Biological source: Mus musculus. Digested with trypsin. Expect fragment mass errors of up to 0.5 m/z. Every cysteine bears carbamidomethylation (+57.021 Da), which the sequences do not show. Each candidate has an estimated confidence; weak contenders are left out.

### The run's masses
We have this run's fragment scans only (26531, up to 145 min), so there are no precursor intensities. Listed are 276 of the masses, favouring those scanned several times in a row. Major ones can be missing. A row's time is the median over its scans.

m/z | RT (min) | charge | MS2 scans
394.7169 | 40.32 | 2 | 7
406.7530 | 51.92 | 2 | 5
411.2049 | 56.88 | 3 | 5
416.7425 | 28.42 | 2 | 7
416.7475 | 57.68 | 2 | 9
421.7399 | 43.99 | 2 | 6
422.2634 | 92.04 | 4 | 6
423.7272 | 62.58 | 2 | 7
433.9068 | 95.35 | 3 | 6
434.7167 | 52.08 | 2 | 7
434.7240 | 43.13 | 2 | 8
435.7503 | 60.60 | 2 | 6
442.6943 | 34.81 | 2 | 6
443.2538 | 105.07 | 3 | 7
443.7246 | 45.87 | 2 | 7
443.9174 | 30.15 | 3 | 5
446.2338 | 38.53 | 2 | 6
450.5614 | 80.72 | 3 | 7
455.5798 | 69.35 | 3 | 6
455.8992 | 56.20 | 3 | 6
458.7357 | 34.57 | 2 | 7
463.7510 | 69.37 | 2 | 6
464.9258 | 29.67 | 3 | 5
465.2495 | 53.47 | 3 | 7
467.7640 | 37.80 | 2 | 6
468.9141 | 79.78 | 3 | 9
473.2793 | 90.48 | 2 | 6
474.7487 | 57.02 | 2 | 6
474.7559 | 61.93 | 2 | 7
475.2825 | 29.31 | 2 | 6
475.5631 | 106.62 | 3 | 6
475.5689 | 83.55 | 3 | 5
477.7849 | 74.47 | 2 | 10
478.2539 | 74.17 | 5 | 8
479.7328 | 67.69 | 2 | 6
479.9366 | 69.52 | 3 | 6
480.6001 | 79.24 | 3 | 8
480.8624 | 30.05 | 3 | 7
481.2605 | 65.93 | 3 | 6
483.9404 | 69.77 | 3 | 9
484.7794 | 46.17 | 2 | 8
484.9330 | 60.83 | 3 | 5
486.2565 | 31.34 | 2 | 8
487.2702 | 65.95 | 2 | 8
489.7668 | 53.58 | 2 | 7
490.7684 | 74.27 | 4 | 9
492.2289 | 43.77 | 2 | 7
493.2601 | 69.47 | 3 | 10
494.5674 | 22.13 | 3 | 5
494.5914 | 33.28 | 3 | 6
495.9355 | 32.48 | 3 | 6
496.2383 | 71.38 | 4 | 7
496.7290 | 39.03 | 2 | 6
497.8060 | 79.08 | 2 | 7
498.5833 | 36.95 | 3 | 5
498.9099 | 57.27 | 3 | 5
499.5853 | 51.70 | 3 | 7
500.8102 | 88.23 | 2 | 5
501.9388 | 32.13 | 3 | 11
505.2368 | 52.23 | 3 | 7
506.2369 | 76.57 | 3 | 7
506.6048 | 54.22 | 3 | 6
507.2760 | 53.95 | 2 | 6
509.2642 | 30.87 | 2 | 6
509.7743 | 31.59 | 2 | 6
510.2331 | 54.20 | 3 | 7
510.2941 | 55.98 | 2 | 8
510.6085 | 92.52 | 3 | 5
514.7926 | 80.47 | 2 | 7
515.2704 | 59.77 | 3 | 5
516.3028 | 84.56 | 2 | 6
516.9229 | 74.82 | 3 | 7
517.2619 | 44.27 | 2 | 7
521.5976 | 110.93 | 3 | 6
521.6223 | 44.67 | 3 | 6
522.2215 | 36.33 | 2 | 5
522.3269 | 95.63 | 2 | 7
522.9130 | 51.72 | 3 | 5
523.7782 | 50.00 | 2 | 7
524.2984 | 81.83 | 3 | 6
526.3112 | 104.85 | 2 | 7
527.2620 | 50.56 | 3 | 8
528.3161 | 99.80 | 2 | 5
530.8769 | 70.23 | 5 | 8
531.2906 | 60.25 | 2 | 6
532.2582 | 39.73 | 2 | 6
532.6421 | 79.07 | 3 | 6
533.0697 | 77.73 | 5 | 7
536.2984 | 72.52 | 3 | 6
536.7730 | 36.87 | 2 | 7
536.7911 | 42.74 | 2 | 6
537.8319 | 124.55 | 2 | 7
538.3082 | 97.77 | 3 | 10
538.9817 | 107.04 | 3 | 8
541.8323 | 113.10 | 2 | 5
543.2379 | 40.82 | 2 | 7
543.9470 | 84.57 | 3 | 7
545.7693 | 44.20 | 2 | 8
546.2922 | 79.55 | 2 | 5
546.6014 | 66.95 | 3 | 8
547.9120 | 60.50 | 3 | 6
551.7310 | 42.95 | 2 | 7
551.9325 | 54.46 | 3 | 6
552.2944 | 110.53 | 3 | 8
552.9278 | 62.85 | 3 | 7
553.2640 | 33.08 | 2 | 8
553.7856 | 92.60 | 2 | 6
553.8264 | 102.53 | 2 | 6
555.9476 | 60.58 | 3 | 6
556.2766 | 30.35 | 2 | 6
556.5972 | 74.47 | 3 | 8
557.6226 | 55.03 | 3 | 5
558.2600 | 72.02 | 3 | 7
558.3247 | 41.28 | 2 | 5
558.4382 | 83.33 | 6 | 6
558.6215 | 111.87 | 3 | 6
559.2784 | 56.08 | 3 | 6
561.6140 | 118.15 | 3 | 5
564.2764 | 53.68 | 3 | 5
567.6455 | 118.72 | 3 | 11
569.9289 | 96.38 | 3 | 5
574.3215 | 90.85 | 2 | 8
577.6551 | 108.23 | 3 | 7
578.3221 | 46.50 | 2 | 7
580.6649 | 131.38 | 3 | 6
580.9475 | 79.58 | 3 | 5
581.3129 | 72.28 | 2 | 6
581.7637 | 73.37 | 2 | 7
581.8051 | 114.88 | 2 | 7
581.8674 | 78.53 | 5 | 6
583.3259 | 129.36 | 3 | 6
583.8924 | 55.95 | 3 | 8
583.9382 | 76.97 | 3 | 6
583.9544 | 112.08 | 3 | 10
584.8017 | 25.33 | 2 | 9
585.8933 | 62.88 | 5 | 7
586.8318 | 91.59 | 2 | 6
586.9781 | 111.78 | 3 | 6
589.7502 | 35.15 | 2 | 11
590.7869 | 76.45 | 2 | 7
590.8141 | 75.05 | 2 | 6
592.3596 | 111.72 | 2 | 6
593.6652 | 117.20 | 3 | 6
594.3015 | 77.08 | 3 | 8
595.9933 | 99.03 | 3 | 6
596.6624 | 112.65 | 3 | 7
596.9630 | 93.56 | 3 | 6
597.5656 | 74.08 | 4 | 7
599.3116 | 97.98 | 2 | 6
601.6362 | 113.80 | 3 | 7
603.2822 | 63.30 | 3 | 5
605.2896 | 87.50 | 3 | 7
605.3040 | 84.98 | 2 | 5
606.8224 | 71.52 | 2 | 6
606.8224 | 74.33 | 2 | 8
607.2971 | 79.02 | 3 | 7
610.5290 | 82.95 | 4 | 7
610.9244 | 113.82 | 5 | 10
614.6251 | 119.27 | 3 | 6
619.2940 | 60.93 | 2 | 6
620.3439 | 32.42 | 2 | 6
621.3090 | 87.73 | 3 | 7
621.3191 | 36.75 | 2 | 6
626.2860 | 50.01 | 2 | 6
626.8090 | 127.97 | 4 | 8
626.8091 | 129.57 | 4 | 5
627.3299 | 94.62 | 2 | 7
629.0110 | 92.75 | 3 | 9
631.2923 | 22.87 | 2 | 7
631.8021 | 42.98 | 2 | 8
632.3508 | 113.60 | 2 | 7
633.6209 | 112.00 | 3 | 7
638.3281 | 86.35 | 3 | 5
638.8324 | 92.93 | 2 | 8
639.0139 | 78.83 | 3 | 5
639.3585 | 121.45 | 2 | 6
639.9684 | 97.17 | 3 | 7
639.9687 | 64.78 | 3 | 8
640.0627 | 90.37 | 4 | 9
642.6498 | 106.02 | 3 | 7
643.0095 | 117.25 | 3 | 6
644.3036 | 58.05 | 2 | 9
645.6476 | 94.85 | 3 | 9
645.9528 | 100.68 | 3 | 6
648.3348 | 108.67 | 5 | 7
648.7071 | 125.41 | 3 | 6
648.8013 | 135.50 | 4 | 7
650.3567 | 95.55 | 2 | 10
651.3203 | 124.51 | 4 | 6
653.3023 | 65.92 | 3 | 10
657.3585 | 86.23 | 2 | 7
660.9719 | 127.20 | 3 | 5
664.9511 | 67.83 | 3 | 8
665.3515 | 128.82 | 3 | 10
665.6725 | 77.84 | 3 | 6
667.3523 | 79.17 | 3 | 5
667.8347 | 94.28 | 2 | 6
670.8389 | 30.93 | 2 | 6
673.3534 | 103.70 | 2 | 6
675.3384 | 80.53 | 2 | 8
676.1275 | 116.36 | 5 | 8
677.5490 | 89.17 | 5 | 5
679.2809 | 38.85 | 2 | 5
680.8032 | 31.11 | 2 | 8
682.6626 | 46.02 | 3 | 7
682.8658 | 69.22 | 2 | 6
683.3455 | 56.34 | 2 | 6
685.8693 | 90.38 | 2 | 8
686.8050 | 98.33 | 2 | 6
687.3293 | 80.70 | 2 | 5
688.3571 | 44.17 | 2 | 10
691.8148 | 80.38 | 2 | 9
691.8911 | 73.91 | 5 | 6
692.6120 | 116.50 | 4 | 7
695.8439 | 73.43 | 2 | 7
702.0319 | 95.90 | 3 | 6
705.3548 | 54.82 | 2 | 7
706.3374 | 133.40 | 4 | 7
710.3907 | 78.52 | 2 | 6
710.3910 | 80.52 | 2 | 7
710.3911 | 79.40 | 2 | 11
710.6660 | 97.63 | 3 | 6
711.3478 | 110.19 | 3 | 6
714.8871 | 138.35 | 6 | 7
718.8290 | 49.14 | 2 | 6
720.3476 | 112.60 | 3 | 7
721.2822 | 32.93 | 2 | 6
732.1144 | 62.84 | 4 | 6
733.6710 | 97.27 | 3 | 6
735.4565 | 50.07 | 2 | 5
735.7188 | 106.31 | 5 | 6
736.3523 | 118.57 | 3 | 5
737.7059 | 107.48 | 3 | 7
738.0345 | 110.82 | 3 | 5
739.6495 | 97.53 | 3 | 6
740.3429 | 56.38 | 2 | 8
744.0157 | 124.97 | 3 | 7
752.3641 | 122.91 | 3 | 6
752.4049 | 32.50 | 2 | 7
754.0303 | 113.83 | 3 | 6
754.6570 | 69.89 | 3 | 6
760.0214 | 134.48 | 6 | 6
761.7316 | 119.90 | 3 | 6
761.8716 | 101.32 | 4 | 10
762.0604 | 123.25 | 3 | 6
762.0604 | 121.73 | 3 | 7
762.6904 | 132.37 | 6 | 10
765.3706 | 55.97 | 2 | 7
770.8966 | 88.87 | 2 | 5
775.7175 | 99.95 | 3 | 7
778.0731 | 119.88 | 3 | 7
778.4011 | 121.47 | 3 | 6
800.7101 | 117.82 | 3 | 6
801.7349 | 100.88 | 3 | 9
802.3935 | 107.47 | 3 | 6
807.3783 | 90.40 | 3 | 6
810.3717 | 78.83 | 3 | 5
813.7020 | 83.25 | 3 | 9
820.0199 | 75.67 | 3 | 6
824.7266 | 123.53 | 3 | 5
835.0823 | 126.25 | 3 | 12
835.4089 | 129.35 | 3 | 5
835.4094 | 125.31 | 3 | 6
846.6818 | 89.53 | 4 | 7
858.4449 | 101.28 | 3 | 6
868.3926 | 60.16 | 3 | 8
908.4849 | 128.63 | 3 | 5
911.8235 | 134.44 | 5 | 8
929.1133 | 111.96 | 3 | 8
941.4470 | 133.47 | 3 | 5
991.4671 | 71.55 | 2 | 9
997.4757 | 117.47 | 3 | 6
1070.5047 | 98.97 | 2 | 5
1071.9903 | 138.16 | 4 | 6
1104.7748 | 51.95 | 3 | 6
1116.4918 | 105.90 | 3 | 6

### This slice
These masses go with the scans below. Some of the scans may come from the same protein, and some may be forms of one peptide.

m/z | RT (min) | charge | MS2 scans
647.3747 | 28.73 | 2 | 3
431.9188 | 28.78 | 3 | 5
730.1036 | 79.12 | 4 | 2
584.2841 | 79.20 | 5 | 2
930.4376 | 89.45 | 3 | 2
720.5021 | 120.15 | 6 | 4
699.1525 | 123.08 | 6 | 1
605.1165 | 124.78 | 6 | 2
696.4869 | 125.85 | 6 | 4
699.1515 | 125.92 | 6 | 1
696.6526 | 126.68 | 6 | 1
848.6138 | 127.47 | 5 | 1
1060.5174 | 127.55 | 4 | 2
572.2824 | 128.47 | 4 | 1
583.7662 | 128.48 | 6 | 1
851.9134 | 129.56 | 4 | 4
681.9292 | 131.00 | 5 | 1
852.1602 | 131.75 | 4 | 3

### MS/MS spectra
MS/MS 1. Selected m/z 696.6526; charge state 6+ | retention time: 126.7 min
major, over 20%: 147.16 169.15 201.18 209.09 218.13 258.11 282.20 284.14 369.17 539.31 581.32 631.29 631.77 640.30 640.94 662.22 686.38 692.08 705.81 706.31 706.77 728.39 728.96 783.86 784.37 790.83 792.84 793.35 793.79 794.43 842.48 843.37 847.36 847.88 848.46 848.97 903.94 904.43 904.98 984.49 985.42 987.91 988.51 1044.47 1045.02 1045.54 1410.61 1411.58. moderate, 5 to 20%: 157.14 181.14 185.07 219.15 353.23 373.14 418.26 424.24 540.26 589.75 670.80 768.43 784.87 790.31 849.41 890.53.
Top candidate: AHCLSEVEHDTMPADLPAIAADFVEDQEVCKN[+0.9840]YAEAK
Confidence: fairly high
Fragment annotation:
mz,ion
147.16,y1
181.14,a2
185.07,b3 2+
201.18,y2-NH3
209.09,b2
218.13,y2
369.17,b3
418.26,y4
581.32,y5
589.75,b10 2+
640.30,b11 2+
670.80,y11 2+
705.81,b12 2+
790.31,b14 2+ or y21 3+
792.84,y13 2+
842.48,y14 2+
847.36,b15 2+
903.94,b16 2+
984.49,y8
985.42,y8 M+1
987.91,b18 2+
1044.47,y18 2+ or b19 2+
1410.61,b12
1411.58,b12 M+1

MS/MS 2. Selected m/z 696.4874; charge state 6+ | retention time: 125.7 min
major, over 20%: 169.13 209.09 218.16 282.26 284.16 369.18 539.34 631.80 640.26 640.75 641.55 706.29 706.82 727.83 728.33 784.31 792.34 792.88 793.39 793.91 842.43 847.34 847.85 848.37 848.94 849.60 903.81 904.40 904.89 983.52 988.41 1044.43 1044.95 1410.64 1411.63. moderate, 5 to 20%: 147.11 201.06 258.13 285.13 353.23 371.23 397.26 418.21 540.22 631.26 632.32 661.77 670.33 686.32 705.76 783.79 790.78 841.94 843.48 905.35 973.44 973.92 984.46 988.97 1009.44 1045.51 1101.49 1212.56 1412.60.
Against scan 1, this peptide measures about 0.99 Da lighter. Shared peaks include scan 1's b11 2+, b12, b12 2+, b15 2+, b16 2+, y1, y2 and y4.
Top candidate: AHCLSEVEHDTMPADLPAIAADFVEDQEVCKNYAEAK
Confidence: fairly high
Fragment annotation:
mz,ion
147.11,y1
201.06,y2-NH3
209.09,b2
218.16,y2
369.18,b3
418.21,y4
640.75,b11 2+
670.33,y11 2+ or a6
706.29,b12 2+
727.83,y12 2+
792.34,y13 2+
841.94,y14 2+
847.34,b15 2+
903.81,b16 2+
983.52,y8
988.41,b18 2+ or b27 3+
1044.95,b19 2+
1410.64,b12
1411.63,b12 M+1

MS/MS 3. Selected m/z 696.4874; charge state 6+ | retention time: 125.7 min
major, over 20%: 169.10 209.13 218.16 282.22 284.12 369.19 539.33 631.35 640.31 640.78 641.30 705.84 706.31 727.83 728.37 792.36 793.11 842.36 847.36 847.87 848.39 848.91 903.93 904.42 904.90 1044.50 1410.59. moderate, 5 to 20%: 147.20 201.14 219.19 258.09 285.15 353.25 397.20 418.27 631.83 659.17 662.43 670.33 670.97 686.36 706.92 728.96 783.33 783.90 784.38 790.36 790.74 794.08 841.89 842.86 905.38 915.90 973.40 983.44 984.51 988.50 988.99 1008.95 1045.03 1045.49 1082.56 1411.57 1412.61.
The same precursor as scan 2 and at about the same time. Recurring here: scan 2's b16 2+, y1, y2, y4, y8, y12 2+, y13 2+ and y14 2+.
Top candidate: AHCLSEVEHDTMPADLPAIAADFVEDQEVCKNYAEAK
Confidence: high
Fragment annotation:
mz,ion
147.20,y1
201.14,y2-NH3
209.13,b2
218.16,y2
369.19,b3
418.27,y4
640.31,b11 2+
659.17,b18 3+
670.33,y11 2+ or a6
705.84,b12 2+
727.83,y12 2+
792.36,y13 2+
841.89,y14 2+
847.36,b15 2+
903.93,b16 2+
983.44,y8
984.51,y8 M+1
1082.56,y9
1410.59,b12
1411.57,b12 M+1

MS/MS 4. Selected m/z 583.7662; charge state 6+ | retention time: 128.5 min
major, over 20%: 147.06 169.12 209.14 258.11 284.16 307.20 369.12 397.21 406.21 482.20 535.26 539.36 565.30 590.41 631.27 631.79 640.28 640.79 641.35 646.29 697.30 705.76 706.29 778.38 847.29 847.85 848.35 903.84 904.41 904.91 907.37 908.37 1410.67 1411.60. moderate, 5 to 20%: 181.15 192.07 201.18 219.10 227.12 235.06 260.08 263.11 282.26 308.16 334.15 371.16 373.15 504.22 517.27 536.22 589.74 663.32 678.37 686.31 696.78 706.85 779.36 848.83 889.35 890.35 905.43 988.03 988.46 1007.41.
Relative to scan 2, this peptide measures about 676.33 Da lighter. The peaks in common include that scan's b2, b3, b11 2+, b15 2+, b16 2+ and y1. Moved by the same mass: that scan's y8 to 307.20 (y2 here).
Top candidate: AHCLSEVEHDTMPADLPAIAADFVEDQEVCK
Confidence: high
Fragment annotation:
mz,ion
147.06,y1
181.15,a2
209.14,b2
307.20,y2
369.12,b3
406.21,y3
482.20,b4
517.27,y4-H2O
535.26,y4
536.22,y4 M+1
565.30,b15 3+
589.74,b10 2+
640.28,b11 2+
646.29,y5-NH3
663.32,y5
705.76,b12 2+ or y12 2+
778.38,y6
847.29,b15 2+
889.35,y7-H2O
890.35,y7-NH3
903.84,b16 2+
907.37,y7
988.03,b18 2+
1410.67,y12
1411.60,y12 M+1

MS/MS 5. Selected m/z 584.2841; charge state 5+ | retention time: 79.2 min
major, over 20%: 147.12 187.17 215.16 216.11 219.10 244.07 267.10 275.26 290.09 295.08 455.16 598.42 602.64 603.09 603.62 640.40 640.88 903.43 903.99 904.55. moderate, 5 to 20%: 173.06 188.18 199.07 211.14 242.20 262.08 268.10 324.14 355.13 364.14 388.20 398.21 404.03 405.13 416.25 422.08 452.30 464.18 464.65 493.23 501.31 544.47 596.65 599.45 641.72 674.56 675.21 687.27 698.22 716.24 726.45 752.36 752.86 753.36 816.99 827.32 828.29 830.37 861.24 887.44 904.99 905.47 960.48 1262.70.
Top candidate: YMCENQATISSKLQ[+0.9840]TCCDKPLLKK
Confidence: medium
Lower-ranked matches: YMCENQ[+0.9840]ATISSKLQTCCDKPLLKK, very low; YMCEN[+0.9840]QATISSKLQTCCDKPLLKK, very low
Fragment annotation, taking the likeliest candidate:
mz,ion
147.12,y1
267.10,a2
275.26,y2
295.08,b2
388.20,y3
455.16,b3
501.31,y4 or y8 2+
598.42,y5
599.45,y5 M+1
603.09,y15 3+
698.22,b5
726.45,y6
753.36,y12 2+
816.99,y13 2+
903.99,y15 2+
960.48,y16 2+
1262.70,y10

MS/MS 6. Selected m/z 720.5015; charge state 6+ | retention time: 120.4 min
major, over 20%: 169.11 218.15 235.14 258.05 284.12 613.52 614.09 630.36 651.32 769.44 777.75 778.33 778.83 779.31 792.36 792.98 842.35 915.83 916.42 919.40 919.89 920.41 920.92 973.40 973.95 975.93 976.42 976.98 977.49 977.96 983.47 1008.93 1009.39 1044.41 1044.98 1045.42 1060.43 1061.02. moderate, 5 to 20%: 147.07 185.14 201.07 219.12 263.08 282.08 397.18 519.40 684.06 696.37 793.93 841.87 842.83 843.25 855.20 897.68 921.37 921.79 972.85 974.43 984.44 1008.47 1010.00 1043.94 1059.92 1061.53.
Against scan 2, this peptide measures about 144.08 Da heavier. The peaks in common include scan 2's y1, y2, y8 and y14 2+. Shifted by that mass, divided by the ion's charge: that scan's b12 2+ to 778.33 (b13 2+ here).
Top candidate: KAHCLSEVEHDTM[+15.9949]PADLPAIAADFVEDQEVCKNYAEAK
Confidence: fairly high
Fragment annotation:
mz,ion
147.07,y1
169.11,b3 2+
218.15,y2
778.33,b13 2+
792.36,b22 3+ or y13 2+
841.87,y14 2+
919.89,b16 2+
976.42,b17 2+
983.47,y8
984.44,y8 M+1
1008.47,y17 2+
1060.43,b19 2+

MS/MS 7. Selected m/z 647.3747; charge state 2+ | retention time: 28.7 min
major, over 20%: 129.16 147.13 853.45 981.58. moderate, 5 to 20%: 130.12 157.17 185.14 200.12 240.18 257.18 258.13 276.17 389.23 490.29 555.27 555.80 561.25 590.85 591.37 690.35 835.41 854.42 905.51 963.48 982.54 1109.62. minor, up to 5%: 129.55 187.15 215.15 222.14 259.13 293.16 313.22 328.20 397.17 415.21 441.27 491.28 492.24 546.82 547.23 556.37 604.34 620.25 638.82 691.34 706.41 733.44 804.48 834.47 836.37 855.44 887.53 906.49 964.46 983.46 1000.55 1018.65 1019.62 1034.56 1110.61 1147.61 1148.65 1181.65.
Top candidate: LAKKYEATLEK
Confidence: high
Fragment annotation:
mz,ion
129.16,y1-H2O
147.13,y1
157.17,a2
185.14,b2
258.13,y2-H2O
276.17,y2
313.22,b3
389.23,y3
441.27,b4
490.29,y4
555.27,y9 2+
561.25,y5
590.85,y10 2+
604.34,b5
690.35,y6
691.34,y6 M+1
733.44,b6
804.48,b7
835.41,y7-H2O
853.45,y7
854.42,y7 M+1
887.53,b8-H2O
905.51,b8
906.49,b8 M+1
963.48,y8-H2O
981.58,y8
982.54,y8 M+1
1000.55,b9-H2O
1018.65,b9
1019.62,b9 M+1
1109.62,y9
1110.61,y9 M+1
1147.61,b10

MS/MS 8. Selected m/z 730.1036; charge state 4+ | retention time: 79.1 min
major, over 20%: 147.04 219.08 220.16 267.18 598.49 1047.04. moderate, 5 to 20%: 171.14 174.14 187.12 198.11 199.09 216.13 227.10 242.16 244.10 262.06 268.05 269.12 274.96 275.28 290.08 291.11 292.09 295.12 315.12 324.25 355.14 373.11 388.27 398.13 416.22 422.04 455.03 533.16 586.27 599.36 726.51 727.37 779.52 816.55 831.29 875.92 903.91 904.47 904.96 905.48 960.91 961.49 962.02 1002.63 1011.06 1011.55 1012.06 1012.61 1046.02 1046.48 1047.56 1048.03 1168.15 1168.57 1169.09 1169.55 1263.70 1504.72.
Top candidate: YMCENQATISSKLQ[+0.9840]TCCDKPLLKK
Confidence: very low
Fragment annotation:
mz,ion
147.04,y1
219.08,b3-H2O 2+
267.18,a2
275.28,y2
295.12,b2
388.27,y3
455.03,b3
598.49,y5
599.36,y5 M+1
726.51,y6
903.91,y15 2+
960.91,y16 2+
1011.06,y17 2+
1047.04,y18 2+
1504.72,y12

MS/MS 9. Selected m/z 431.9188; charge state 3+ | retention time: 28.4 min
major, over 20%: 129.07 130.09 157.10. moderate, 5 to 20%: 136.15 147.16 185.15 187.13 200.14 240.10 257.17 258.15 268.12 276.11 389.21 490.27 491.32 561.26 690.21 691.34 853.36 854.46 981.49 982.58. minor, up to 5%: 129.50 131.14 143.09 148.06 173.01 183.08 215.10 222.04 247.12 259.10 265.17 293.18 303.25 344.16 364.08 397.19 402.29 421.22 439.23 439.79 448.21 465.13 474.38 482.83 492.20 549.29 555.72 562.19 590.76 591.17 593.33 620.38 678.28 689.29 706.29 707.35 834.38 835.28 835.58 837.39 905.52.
The same neutral mass as scan 7, at another charge and at about the same time. Shared peaks include that scan's y1, y2, y3, y4, y5, y7, y8 and y10 2+.
Top candidate: LAKKYEATLEK
Confidence: high
Fragment annotation:
mz,ion
129.07,y1-H2O
136.15,immonium Y
147.16,y1
157.10,a2 or b3 2+
185.15,b2
258.15,y2-H2O
276.11,y2
389.21,y3
490.27,y4
491.32,y8 2+
561.26,y5
562.19,y5 M+1
590.76,y10 2+
853.36,y7
854.46,y7 M+1
905.52,b8
981.49,y8

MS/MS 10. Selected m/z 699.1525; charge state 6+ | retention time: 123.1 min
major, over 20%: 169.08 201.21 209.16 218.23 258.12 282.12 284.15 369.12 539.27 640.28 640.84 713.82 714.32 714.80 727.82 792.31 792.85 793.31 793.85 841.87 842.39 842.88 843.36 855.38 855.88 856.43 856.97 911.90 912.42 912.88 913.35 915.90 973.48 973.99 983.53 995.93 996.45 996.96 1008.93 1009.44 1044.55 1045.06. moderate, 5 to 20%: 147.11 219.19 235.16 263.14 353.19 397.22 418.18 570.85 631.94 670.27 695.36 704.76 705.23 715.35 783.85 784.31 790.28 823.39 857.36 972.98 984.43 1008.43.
Compared with scan 2, this peptide measures about 15.99 Da heavier. Shared peaks include that scan's b2, b3, b11 2+, y1, y2, y4 and y8. Shifted by that mass, divided by the ion's charge: scan 2's b12 2+ to 713.82, b15 2+ to 855.38, b16 2+ to 911.90.
Top candidate: AHCLSEVEHDTM[+15.9949]PADLPAIAADFVEDQEVCKNYAEAK
Confidence: high
Fragment annotation:
mz,ion
147.11,y1
201.21,y2-NH3
209.16,b2
218.23,y2
369.12,b3
418.18,y4
640.28,b11 2+
695.36,y6
713.82,b12 2+
790.28,y21 3+
823.39,y7
855.38,b15 2+
911.90,b16 2+
972.98,y16 2+
983.53,y8
984.43,y8 M+1
995.93,b18 2+

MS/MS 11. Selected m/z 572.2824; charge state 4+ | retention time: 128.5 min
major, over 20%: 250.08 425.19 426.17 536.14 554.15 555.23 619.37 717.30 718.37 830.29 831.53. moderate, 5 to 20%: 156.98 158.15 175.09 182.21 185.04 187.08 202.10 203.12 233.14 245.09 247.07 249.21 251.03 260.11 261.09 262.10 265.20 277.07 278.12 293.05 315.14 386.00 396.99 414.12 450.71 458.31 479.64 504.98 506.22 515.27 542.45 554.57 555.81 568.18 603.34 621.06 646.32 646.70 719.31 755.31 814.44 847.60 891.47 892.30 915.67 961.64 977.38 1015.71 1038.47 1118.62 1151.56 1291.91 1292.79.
Top candidate: NYAEAKDVFLGTFLYEYSR
Confidence: high
Fragment annotation:
mz,ion
156.98,y1-H2O
175.09,y1
245.09,y2-NH3
250.08,a2
260.11,b2-H2O
261.09,b2-NH3
278.12,b2
396.99,b7 2+
425.19,y3
536.14,y4-H2O
554.15,y4
646.32,b12-H2O 2+
717.30,y5
718.37,y5 M+1
830.29,y6
891.47,b8
892.30,b8 M+1
977.38,y7
1038.47,b9
1118.62,y9-NH3
1151.56,b10

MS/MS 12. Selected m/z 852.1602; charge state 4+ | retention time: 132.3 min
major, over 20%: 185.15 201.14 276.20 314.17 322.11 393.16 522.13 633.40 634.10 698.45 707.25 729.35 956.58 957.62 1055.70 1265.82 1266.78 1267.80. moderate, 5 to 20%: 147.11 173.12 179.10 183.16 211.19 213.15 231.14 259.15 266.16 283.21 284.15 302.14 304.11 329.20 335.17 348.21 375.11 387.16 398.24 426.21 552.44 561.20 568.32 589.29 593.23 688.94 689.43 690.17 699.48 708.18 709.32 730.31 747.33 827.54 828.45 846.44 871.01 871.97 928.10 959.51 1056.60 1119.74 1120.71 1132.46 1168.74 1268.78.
Top candidate: unassigned

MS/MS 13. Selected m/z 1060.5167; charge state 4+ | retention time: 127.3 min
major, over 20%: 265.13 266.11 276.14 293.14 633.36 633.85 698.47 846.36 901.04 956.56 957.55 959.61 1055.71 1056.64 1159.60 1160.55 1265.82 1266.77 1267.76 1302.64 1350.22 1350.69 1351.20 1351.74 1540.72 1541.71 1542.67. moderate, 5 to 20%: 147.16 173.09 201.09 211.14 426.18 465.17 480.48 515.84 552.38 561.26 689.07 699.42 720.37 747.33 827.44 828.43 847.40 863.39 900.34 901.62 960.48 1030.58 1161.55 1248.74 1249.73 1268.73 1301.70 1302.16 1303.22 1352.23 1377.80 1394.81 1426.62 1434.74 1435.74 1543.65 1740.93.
Top candidate: YEATLEKCCAEANPPACYGTVLAEFQPLVEEPKNLVK
Confidence: fairly high
Fragment annotation:
mz,ion
147.16,y1
265.13,a2
293.14,b2
465.17,b4
633.36,y11 2+
698.47,y6
699.42,y6 M+1
827.44,y7
956.56,y8
1055.71,y9
1248.74,y11-NH3
1249.73,y11-NH3 M+1
1265.82,y11
1266.77,y11 M+1
1301.70,y23 2+
1350.22,b24 2+ or y24 2+
1426.62,b12
1540.72,b13 or y13
1740.93,y15

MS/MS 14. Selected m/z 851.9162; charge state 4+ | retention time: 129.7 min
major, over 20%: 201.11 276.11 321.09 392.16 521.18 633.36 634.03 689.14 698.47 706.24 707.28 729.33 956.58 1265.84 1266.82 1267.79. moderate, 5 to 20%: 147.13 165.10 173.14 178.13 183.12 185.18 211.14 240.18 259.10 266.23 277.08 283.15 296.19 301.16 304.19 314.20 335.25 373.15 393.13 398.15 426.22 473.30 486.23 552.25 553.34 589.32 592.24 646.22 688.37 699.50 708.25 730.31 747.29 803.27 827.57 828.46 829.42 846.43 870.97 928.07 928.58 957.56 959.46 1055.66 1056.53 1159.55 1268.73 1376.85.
Compared with scan 13, this peptide measures about 834.40 Da lighter. The peaks in common include scan 13's y1, y6, y7, y8, y9, y11 and y11 2+. Moved by the same mass: scan 13's b12 to 592.24 (b5 here).
Top candidate: CCAEANPPACYGTVLAEFQPLVEEPKNLVK
Confidence: high
Fragment annotation:
mz,ion
147.13,y1
321.09,b2
392.16,b3
473.30,y4
521.18,b4
592.24,b5
633.36,y11 2+
689.14,b6-NH3
698.47,y6
699.50,y6 M+1
706.24,b6
707.28,b6 M+1
803.27,b7
827.57,y7
870.97,y15 2+
956.58,y8
957.56,y8 M+1
1055.66,y9
1265.84,y11
1266.82,y11 M+1
1376.85,y12-NH3

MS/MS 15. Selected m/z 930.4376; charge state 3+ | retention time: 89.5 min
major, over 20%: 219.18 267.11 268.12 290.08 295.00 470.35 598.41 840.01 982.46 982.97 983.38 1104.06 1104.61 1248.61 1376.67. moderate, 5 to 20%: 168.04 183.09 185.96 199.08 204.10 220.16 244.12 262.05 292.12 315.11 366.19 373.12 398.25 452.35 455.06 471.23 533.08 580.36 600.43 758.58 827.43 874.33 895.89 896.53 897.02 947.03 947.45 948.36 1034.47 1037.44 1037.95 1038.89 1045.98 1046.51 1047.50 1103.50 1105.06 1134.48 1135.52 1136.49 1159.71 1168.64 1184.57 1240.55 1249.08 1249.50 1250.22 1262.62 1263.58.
Top candidate: YMCENQATISSKLQ[+0.9840]TCCDKPLLK
Confidence: very low
Fragment annotation:
mz,ion
267.11,a2
295.00,b2
373.12,y3
452.35,y4-H2O
455.06,b3
470.35,y4
580.36,y5-H2O
598.41,y5
840.01,y14 2+
896.53,y15 2+
947.45,y16 2+
982.46,y17 2+
1038.89,b17 2+
1046.51,y18 2+
1104.06,y19 2+
1134.48,y9
1263.58,y10
1376.67,y11

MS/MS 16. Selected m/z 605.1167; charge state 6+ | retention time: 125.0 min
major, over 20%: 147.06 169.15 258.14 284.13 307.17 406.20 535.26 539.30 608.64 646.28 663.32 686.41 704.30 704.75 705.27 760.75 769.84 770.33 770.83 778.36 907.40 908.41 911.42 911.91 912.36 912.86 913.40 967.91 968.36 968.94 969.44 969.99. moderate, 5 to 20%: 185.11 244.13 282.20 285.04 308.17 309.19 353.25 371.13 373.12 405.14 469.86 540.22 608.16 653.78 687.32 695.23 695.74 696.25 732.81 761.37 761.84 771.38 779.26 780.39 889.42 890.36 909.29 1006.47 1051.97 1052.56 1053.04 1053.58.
Relative to scan 4, this peptide measures about 128.10 Da heavier. Recurring here: scan 4's y1, y2, y3, y4, y5, y6 and y7. Moved by the same mass, divided by the ion's charge: that scan's b10 2+ to 653.78 (b11 2+ here), b11 2+ to 704.30 (b12 2+ here), b15 2+ to 911.42 (b16 2+ here), b16 2+ to 968.36 (b17 2+ here), b18 2+ to 1051.97 (b19 2+ here).
Top candidate: KAHCLSEVEHDTMPADLPAIAADFVEDQEVCK
Confidence: high
Fragment annotation:
mz,ion
147.06,y1
169.15,b3 2+
307.17,y2
309.19,a3
406.20,y3
535.26,y4
646.28,y5-NH3
653.78,b11 2+
663.32,y5
704.30,b12 2+
761.37,y6-NH3
769.84,b13 2+
778.36,y6
889.42,y7-H2O
907.40,y7
908.41,y7 M+1
911.42,b16 2+
968.36,b17 2+
1006.47,y8
1051.97,b19 2+

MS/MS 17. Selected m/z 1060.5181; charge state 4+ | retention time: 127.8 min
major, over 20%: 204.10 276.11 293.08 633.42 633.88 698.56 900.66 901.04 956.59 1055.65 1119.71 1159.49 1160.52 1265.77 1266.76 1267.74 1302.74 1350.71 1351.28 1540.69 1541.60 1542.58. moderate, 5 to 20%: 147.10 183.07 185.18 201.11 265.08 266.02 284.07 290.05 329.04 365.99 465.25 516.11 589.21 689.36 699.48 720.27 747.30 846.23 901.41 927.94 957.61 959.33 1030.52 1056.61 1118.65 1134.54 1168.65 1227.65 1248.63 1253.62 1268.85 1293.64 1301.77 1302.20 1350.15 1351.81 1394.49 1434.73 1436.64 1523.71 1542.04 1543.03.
Same precursor as scan 13 and at about the same time. Shared peaks include scan 13's b4, y1, y6, y8, y9, y11, y11 2+ and y23 2+.
Top candidate: YEATLEKCCAEANPPACYGTVLAEFQPLVEEPKNLVK
Confidence: fairly high
Fragment annotation:
mz,ion
147.10,y1
265.08,a2
293.08,b2
465.25,b4
633.42,y11 2+
689.36,b6-H2O
698.56,y6
699.48,y6 M+1
900.66,y24 3+
956.59,y8
957.61,y8 M+1
1055.65,y9
1056.61,y9 M+1
1168.65,y10
1265.77,y11
1266.76,y11 M+1
1301.77,y23 2+
1350.15,b24 2+ or y24 2+
1540.69,b13
1541.60,b13 M+1

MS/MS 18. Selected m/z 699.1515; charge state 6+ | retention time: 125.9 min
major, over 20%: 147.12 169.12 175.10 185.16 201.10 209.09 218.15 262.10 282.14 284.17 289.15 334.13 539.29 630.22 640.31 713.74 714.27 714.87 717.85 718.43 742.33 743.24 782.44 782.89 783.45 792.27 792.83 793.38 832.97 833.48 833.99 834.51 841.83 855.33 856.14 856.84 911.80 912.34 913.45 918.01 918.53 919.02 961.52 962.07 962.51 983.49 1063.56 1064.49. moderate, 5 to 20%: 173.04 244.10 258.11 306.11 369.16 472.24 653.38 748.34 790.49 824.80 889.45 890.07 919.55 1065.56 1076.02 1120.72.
Same precursor as scan 10, but 3 min later. Recurring here: scan 10's b3, b11 2+, b12 2+, b15 2+, b16 2+, y1, y2 and y8.
Top candidate: AHCLSEVEHDTM[+15.9949]PADLPAIAADFVEDQEVCKNYAEAK
Confidence: fairly high
Fragment annotation:
mz,ion
147.12,y1
185.16,b3 2+
209.09,b2
218.15,y2
369.16,b3
640.31,b11 2+
713.74,b12 2+
792.27,y13 2+
855.33,b15 2+
890.07,y24 3+
911.80,b16 2+
983.49,y8
1063.56,b9

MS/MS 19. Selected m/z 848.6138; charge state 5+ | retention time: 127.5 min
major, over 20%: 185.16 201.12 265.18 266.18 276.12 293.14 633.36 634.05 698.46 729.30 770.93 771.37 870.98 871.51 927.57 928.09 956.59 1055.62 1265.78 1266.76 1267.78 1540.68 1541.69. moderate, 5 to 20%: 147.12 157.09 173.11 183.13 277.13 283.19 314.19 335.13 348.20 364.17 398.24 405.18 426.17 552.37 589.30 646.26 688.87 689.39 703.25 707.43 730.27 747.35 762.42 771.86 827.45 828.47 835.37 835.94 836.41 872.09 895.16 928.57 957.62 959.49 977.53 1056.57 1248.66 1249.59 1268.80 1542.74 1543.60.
The same neutral mass as scan 13, in a different charge state and at about the same time. The peaks in common include scan 13's b2, y1, y6, y7, y8, y9, y11 and y11 2+.
Top candidate: YEATLEKCCAEANPPACYGTVLAEFQPLVEEPKNLVK
Confidence: fairly high
Fragment annotation:
mz,ion
147.12,y1
265.18,a2
293.14,b2
364.17,b3
633.36,y11 2+
689.39,b6-H2O
698.46,y6
707.43,b6
770.93,b13 2+ or y13 2+
827.45,y7
835.37,b7
835.94,y22 3+ or y14 2+
870.98,y15 2+
927.57,y16 2+
956.59,y8
957.62,y8 M+1
977.53,b8-H2O or y17 2+
1055.62,y9
1265.78,y11
1266.76,y11 M+1
1540.68,b13
1541.69,b13 M+1

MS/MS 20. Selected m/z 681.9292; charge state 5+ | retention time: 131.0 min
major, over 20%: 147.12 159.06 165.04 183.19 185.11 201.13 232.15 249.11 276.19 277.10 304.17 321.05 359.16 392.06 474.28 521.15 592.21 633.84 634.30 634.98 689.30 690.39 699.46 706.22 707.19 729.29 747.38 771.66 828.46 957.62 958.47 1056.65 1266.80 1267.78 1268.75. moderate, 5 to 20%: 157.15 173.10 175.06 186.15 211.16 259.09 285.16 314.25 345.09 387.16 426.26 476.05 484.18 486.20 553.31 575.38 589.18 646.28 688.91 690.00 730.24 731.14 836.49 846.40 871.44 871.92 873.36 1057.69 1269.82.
Compared with scan 14, the neutral mass is about 0.97 Da heavier. Shared peaks include scan 14's b2, b3, b4, b5, b6, y1, y11 2+ and y15 2+.
Top candidate: CCAEANPPACYGTVLAEFQPLVEEPKN[+0.9840]LVK
Confidence: fairly high
Fragment annotation:
mz,ion
147.12,y1
321.05,b2
359.16,y3
392.06,b3
474.28,y4
521.15,b4
592.21,b5
633.84,y11 2+
699.46,y6
706.22,b6
707.19,b6 M+1
771.66,y13 2+
828.46,y7
871.44,y15 2+
957.62,y8
958.47,y8 M+1
1056.65,y9 or y19 2+
1266.80,y11
1267.78,y11 M+1

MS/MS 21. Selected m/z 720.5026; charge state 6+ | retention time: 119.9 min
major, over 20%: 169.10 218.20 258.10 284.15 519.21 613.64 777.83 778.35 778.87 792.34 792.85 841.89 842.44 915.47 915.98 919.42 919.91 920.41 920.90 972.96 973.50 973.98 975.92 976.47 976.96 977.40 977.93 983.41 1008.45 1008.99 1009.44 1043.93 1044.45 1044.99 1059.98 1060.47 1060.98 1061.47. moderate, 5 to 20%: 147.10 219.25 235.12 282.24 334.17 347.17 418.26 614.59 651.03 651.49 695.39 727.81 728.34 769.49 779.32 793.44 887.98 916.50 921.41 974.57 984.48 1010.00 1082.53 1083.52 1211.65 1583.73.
Same precursor as scan 6 and at about the same time. Recurring here: that scan's b3 2+, b16 2+, b19 2+, y1, y2, y8, y14 2+ and y17 2+.
Top candidate: KAHCLSEVEHDTM[+15.9949]PADLPAIAADFVEDQEVCKNYAEAK
Confidence: high
Fragment annotation:
mz,ion
147.10,y1
169.10,b3 2+
218.20,y2
347.17,y3
418.26,y4
695.39,y6
727.81,y12 2+
777.83,b13 2+
792.34,b22 3+ or y13 2+
841.89,y14 2+
915.47,y15 2+
919.42,b16 2+
972.96,y16 2+
975.92,b17 2+
983.41,y8
984.48,y8 M+1
1008.45,y17 2+
1043.93,y18 2+
1060.47,b19 2+
1082.53,y9
1083.52,y9 M+1
1211.65,y10
1583.73,y13

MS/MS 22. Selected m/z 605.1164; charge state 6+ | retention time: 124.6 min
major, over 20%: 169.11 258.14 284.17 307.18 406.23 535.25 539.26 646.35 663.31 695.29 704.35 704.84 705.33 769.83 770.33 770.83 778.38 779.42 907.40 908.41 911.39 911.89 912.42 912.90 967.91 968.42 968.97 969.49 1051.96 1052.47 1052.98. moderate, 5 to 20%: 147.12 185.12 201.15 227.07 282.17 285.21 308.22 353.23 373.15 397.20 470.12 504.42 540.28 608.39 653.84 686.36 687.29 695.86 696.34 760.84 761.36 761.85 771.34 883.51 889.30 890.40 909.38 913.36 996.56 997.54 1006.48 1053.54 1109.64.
Same precursor as scan 16 and at about the same time. Shared peaks include that scan's y1, y2, y3, y4, y5, y6, y7 and y8.
Top candidate: KAHCLSEVEHDTMPADLPAIAADFVEDQEVCK
Confidence: high
Fragment annotation:
mz,ion
147.12,y1
169.11,b3 2+
307.18,y2
406.23,y3
535.25,y4
646.35,y5-NH3
653.84,b11 2+
663.31,y5
704.35,b12 2+
761.36,y6-NH3
769.83,b13 2+
778.38,y6
779.42,y6 M+1
890.40,y7-NH3
907.40,y7
908.41,y7 M+1
911.89,b16 2+
968.42,b17 2+
1006.48,y8
1052.47,b19 2+

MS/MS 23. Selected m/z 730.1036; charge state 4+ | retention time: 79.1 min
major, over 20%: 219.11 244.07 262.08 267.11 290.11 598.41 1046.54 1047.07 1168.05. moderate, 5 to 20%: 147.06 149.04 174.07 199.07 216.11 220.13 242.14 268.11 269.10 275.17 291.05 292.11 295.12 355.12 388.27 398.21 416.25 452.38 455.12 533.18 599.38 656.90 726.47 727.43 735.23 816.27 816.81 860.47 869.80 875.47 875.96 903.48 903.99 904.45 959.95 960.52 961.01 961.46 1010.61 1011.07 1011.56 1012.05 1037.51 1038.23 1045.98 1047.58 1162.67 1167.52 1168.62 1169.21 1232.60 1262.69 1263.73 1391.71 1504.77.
Top candidate: YMCENQATISSKLQ[+0.9840]TCCDKPLLKK
Confidence: medium
Fragment annotation:
mz,ion
147.06,y1
219.11,b3-H2O 2+
267.11,a2
275.17,y2
295.12,b2
388.27,y3
455.12,b3
598.41,y5
599.38,y5 M+1
726.47,y6
816.81,y13 2+
860.47,y14 2+
875.47,y22 3+
903.99,y15 2+
960.52,y16 2+
1011.07,y17 2+
1037.51,y18-H2O 2+
1046.54,y18 2+
1168.05,y20 2+
1232.60,y21 2+
1262.69,y10
1263.73,y10 M+1
1391.71,y11
1504.77,y12

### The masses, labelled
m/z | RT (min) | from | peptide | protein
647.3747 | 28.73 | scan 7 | LAKKYEATLEK | Alb
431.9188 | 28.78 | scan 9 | LAKKYEATLEK | Alb
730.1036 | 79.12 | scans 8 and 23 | YMCENQATISSKLQ[+0.9840]TCCDKPLLKK (uncertain) | Alb, if the peptide is right
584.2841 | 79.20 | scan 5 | YMCENQATISSKLQ[+0.9840]TCCDKPLLKK (site uncertain) | Alb
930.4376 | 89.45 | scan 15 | YMCENQATISSKLQ[+0.9840]TCCDKPLLK (only a guess) | Alb, if the peptide is right
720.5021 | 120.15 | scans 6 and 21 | KAHCLSEVEHDTM[+15.9949]PADLPAIAADFVEDQEVCKNYAEAK | Alb
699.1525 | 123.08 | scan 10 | AHCLSEVEHDTM[+15.9949]PADLPAIAADFVEDQEVCKNYAEAK | Alb
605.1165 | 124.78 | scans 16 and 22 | KAHCLSEVEHDTMPADLPAIAADFVEDQEVCK | Alb
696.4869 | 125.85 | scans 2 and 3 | AHCLSEVEHDTMPADLPAIAADFVEDQEVCKNYAEAK | Alb
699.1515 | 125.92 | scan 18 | AHCLSEVEHDTM[+15.9949]PADLPAIAADFVEDQEVCKNYAEAK | Alb
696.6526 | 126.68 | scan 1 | AHCLSEVEHDTMPADLPAIAADFVEDQEVCKN[+0.9840]YAEAK | Alb
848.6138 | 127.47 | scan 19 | YEATLEKCCAEANPPACYGTVLAEFQPLVEEPKNLVK | Alb
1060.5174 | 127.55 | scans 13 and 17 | YEATLEKCCAEANPPACYGTVLAEFQPLVEEPKNLVK | Alb
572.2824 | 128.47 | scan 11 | NYAEAKDVFLGTFLYEYSR | Alb
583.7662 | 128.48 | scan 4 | AHCLSEVEHDTMPADLPAIAADFVEDQEVCK | Alb
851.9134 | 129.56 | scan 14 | CCAEANPPACYGTVLAEFQPLVEEPKNLVK | Alb
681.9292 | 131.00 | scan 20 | CCAEANPPACYGTVLAEFQPLVEEPKN[+0.9840]LVK | Alb
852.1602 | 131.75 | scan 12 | no label | -

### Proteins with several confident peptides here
- Scans 1, 2, 3, 4, 5, 6, 7, 9, 10, 11, 13, 14, 16, 17, 18, 19, 20, 21 and 22: 9 peptides of Albumin (Alb, P07724). These scans cover residues 287-360 and 373-413 of its 608 residues. Scans 8, 15 and 23 may belong here too.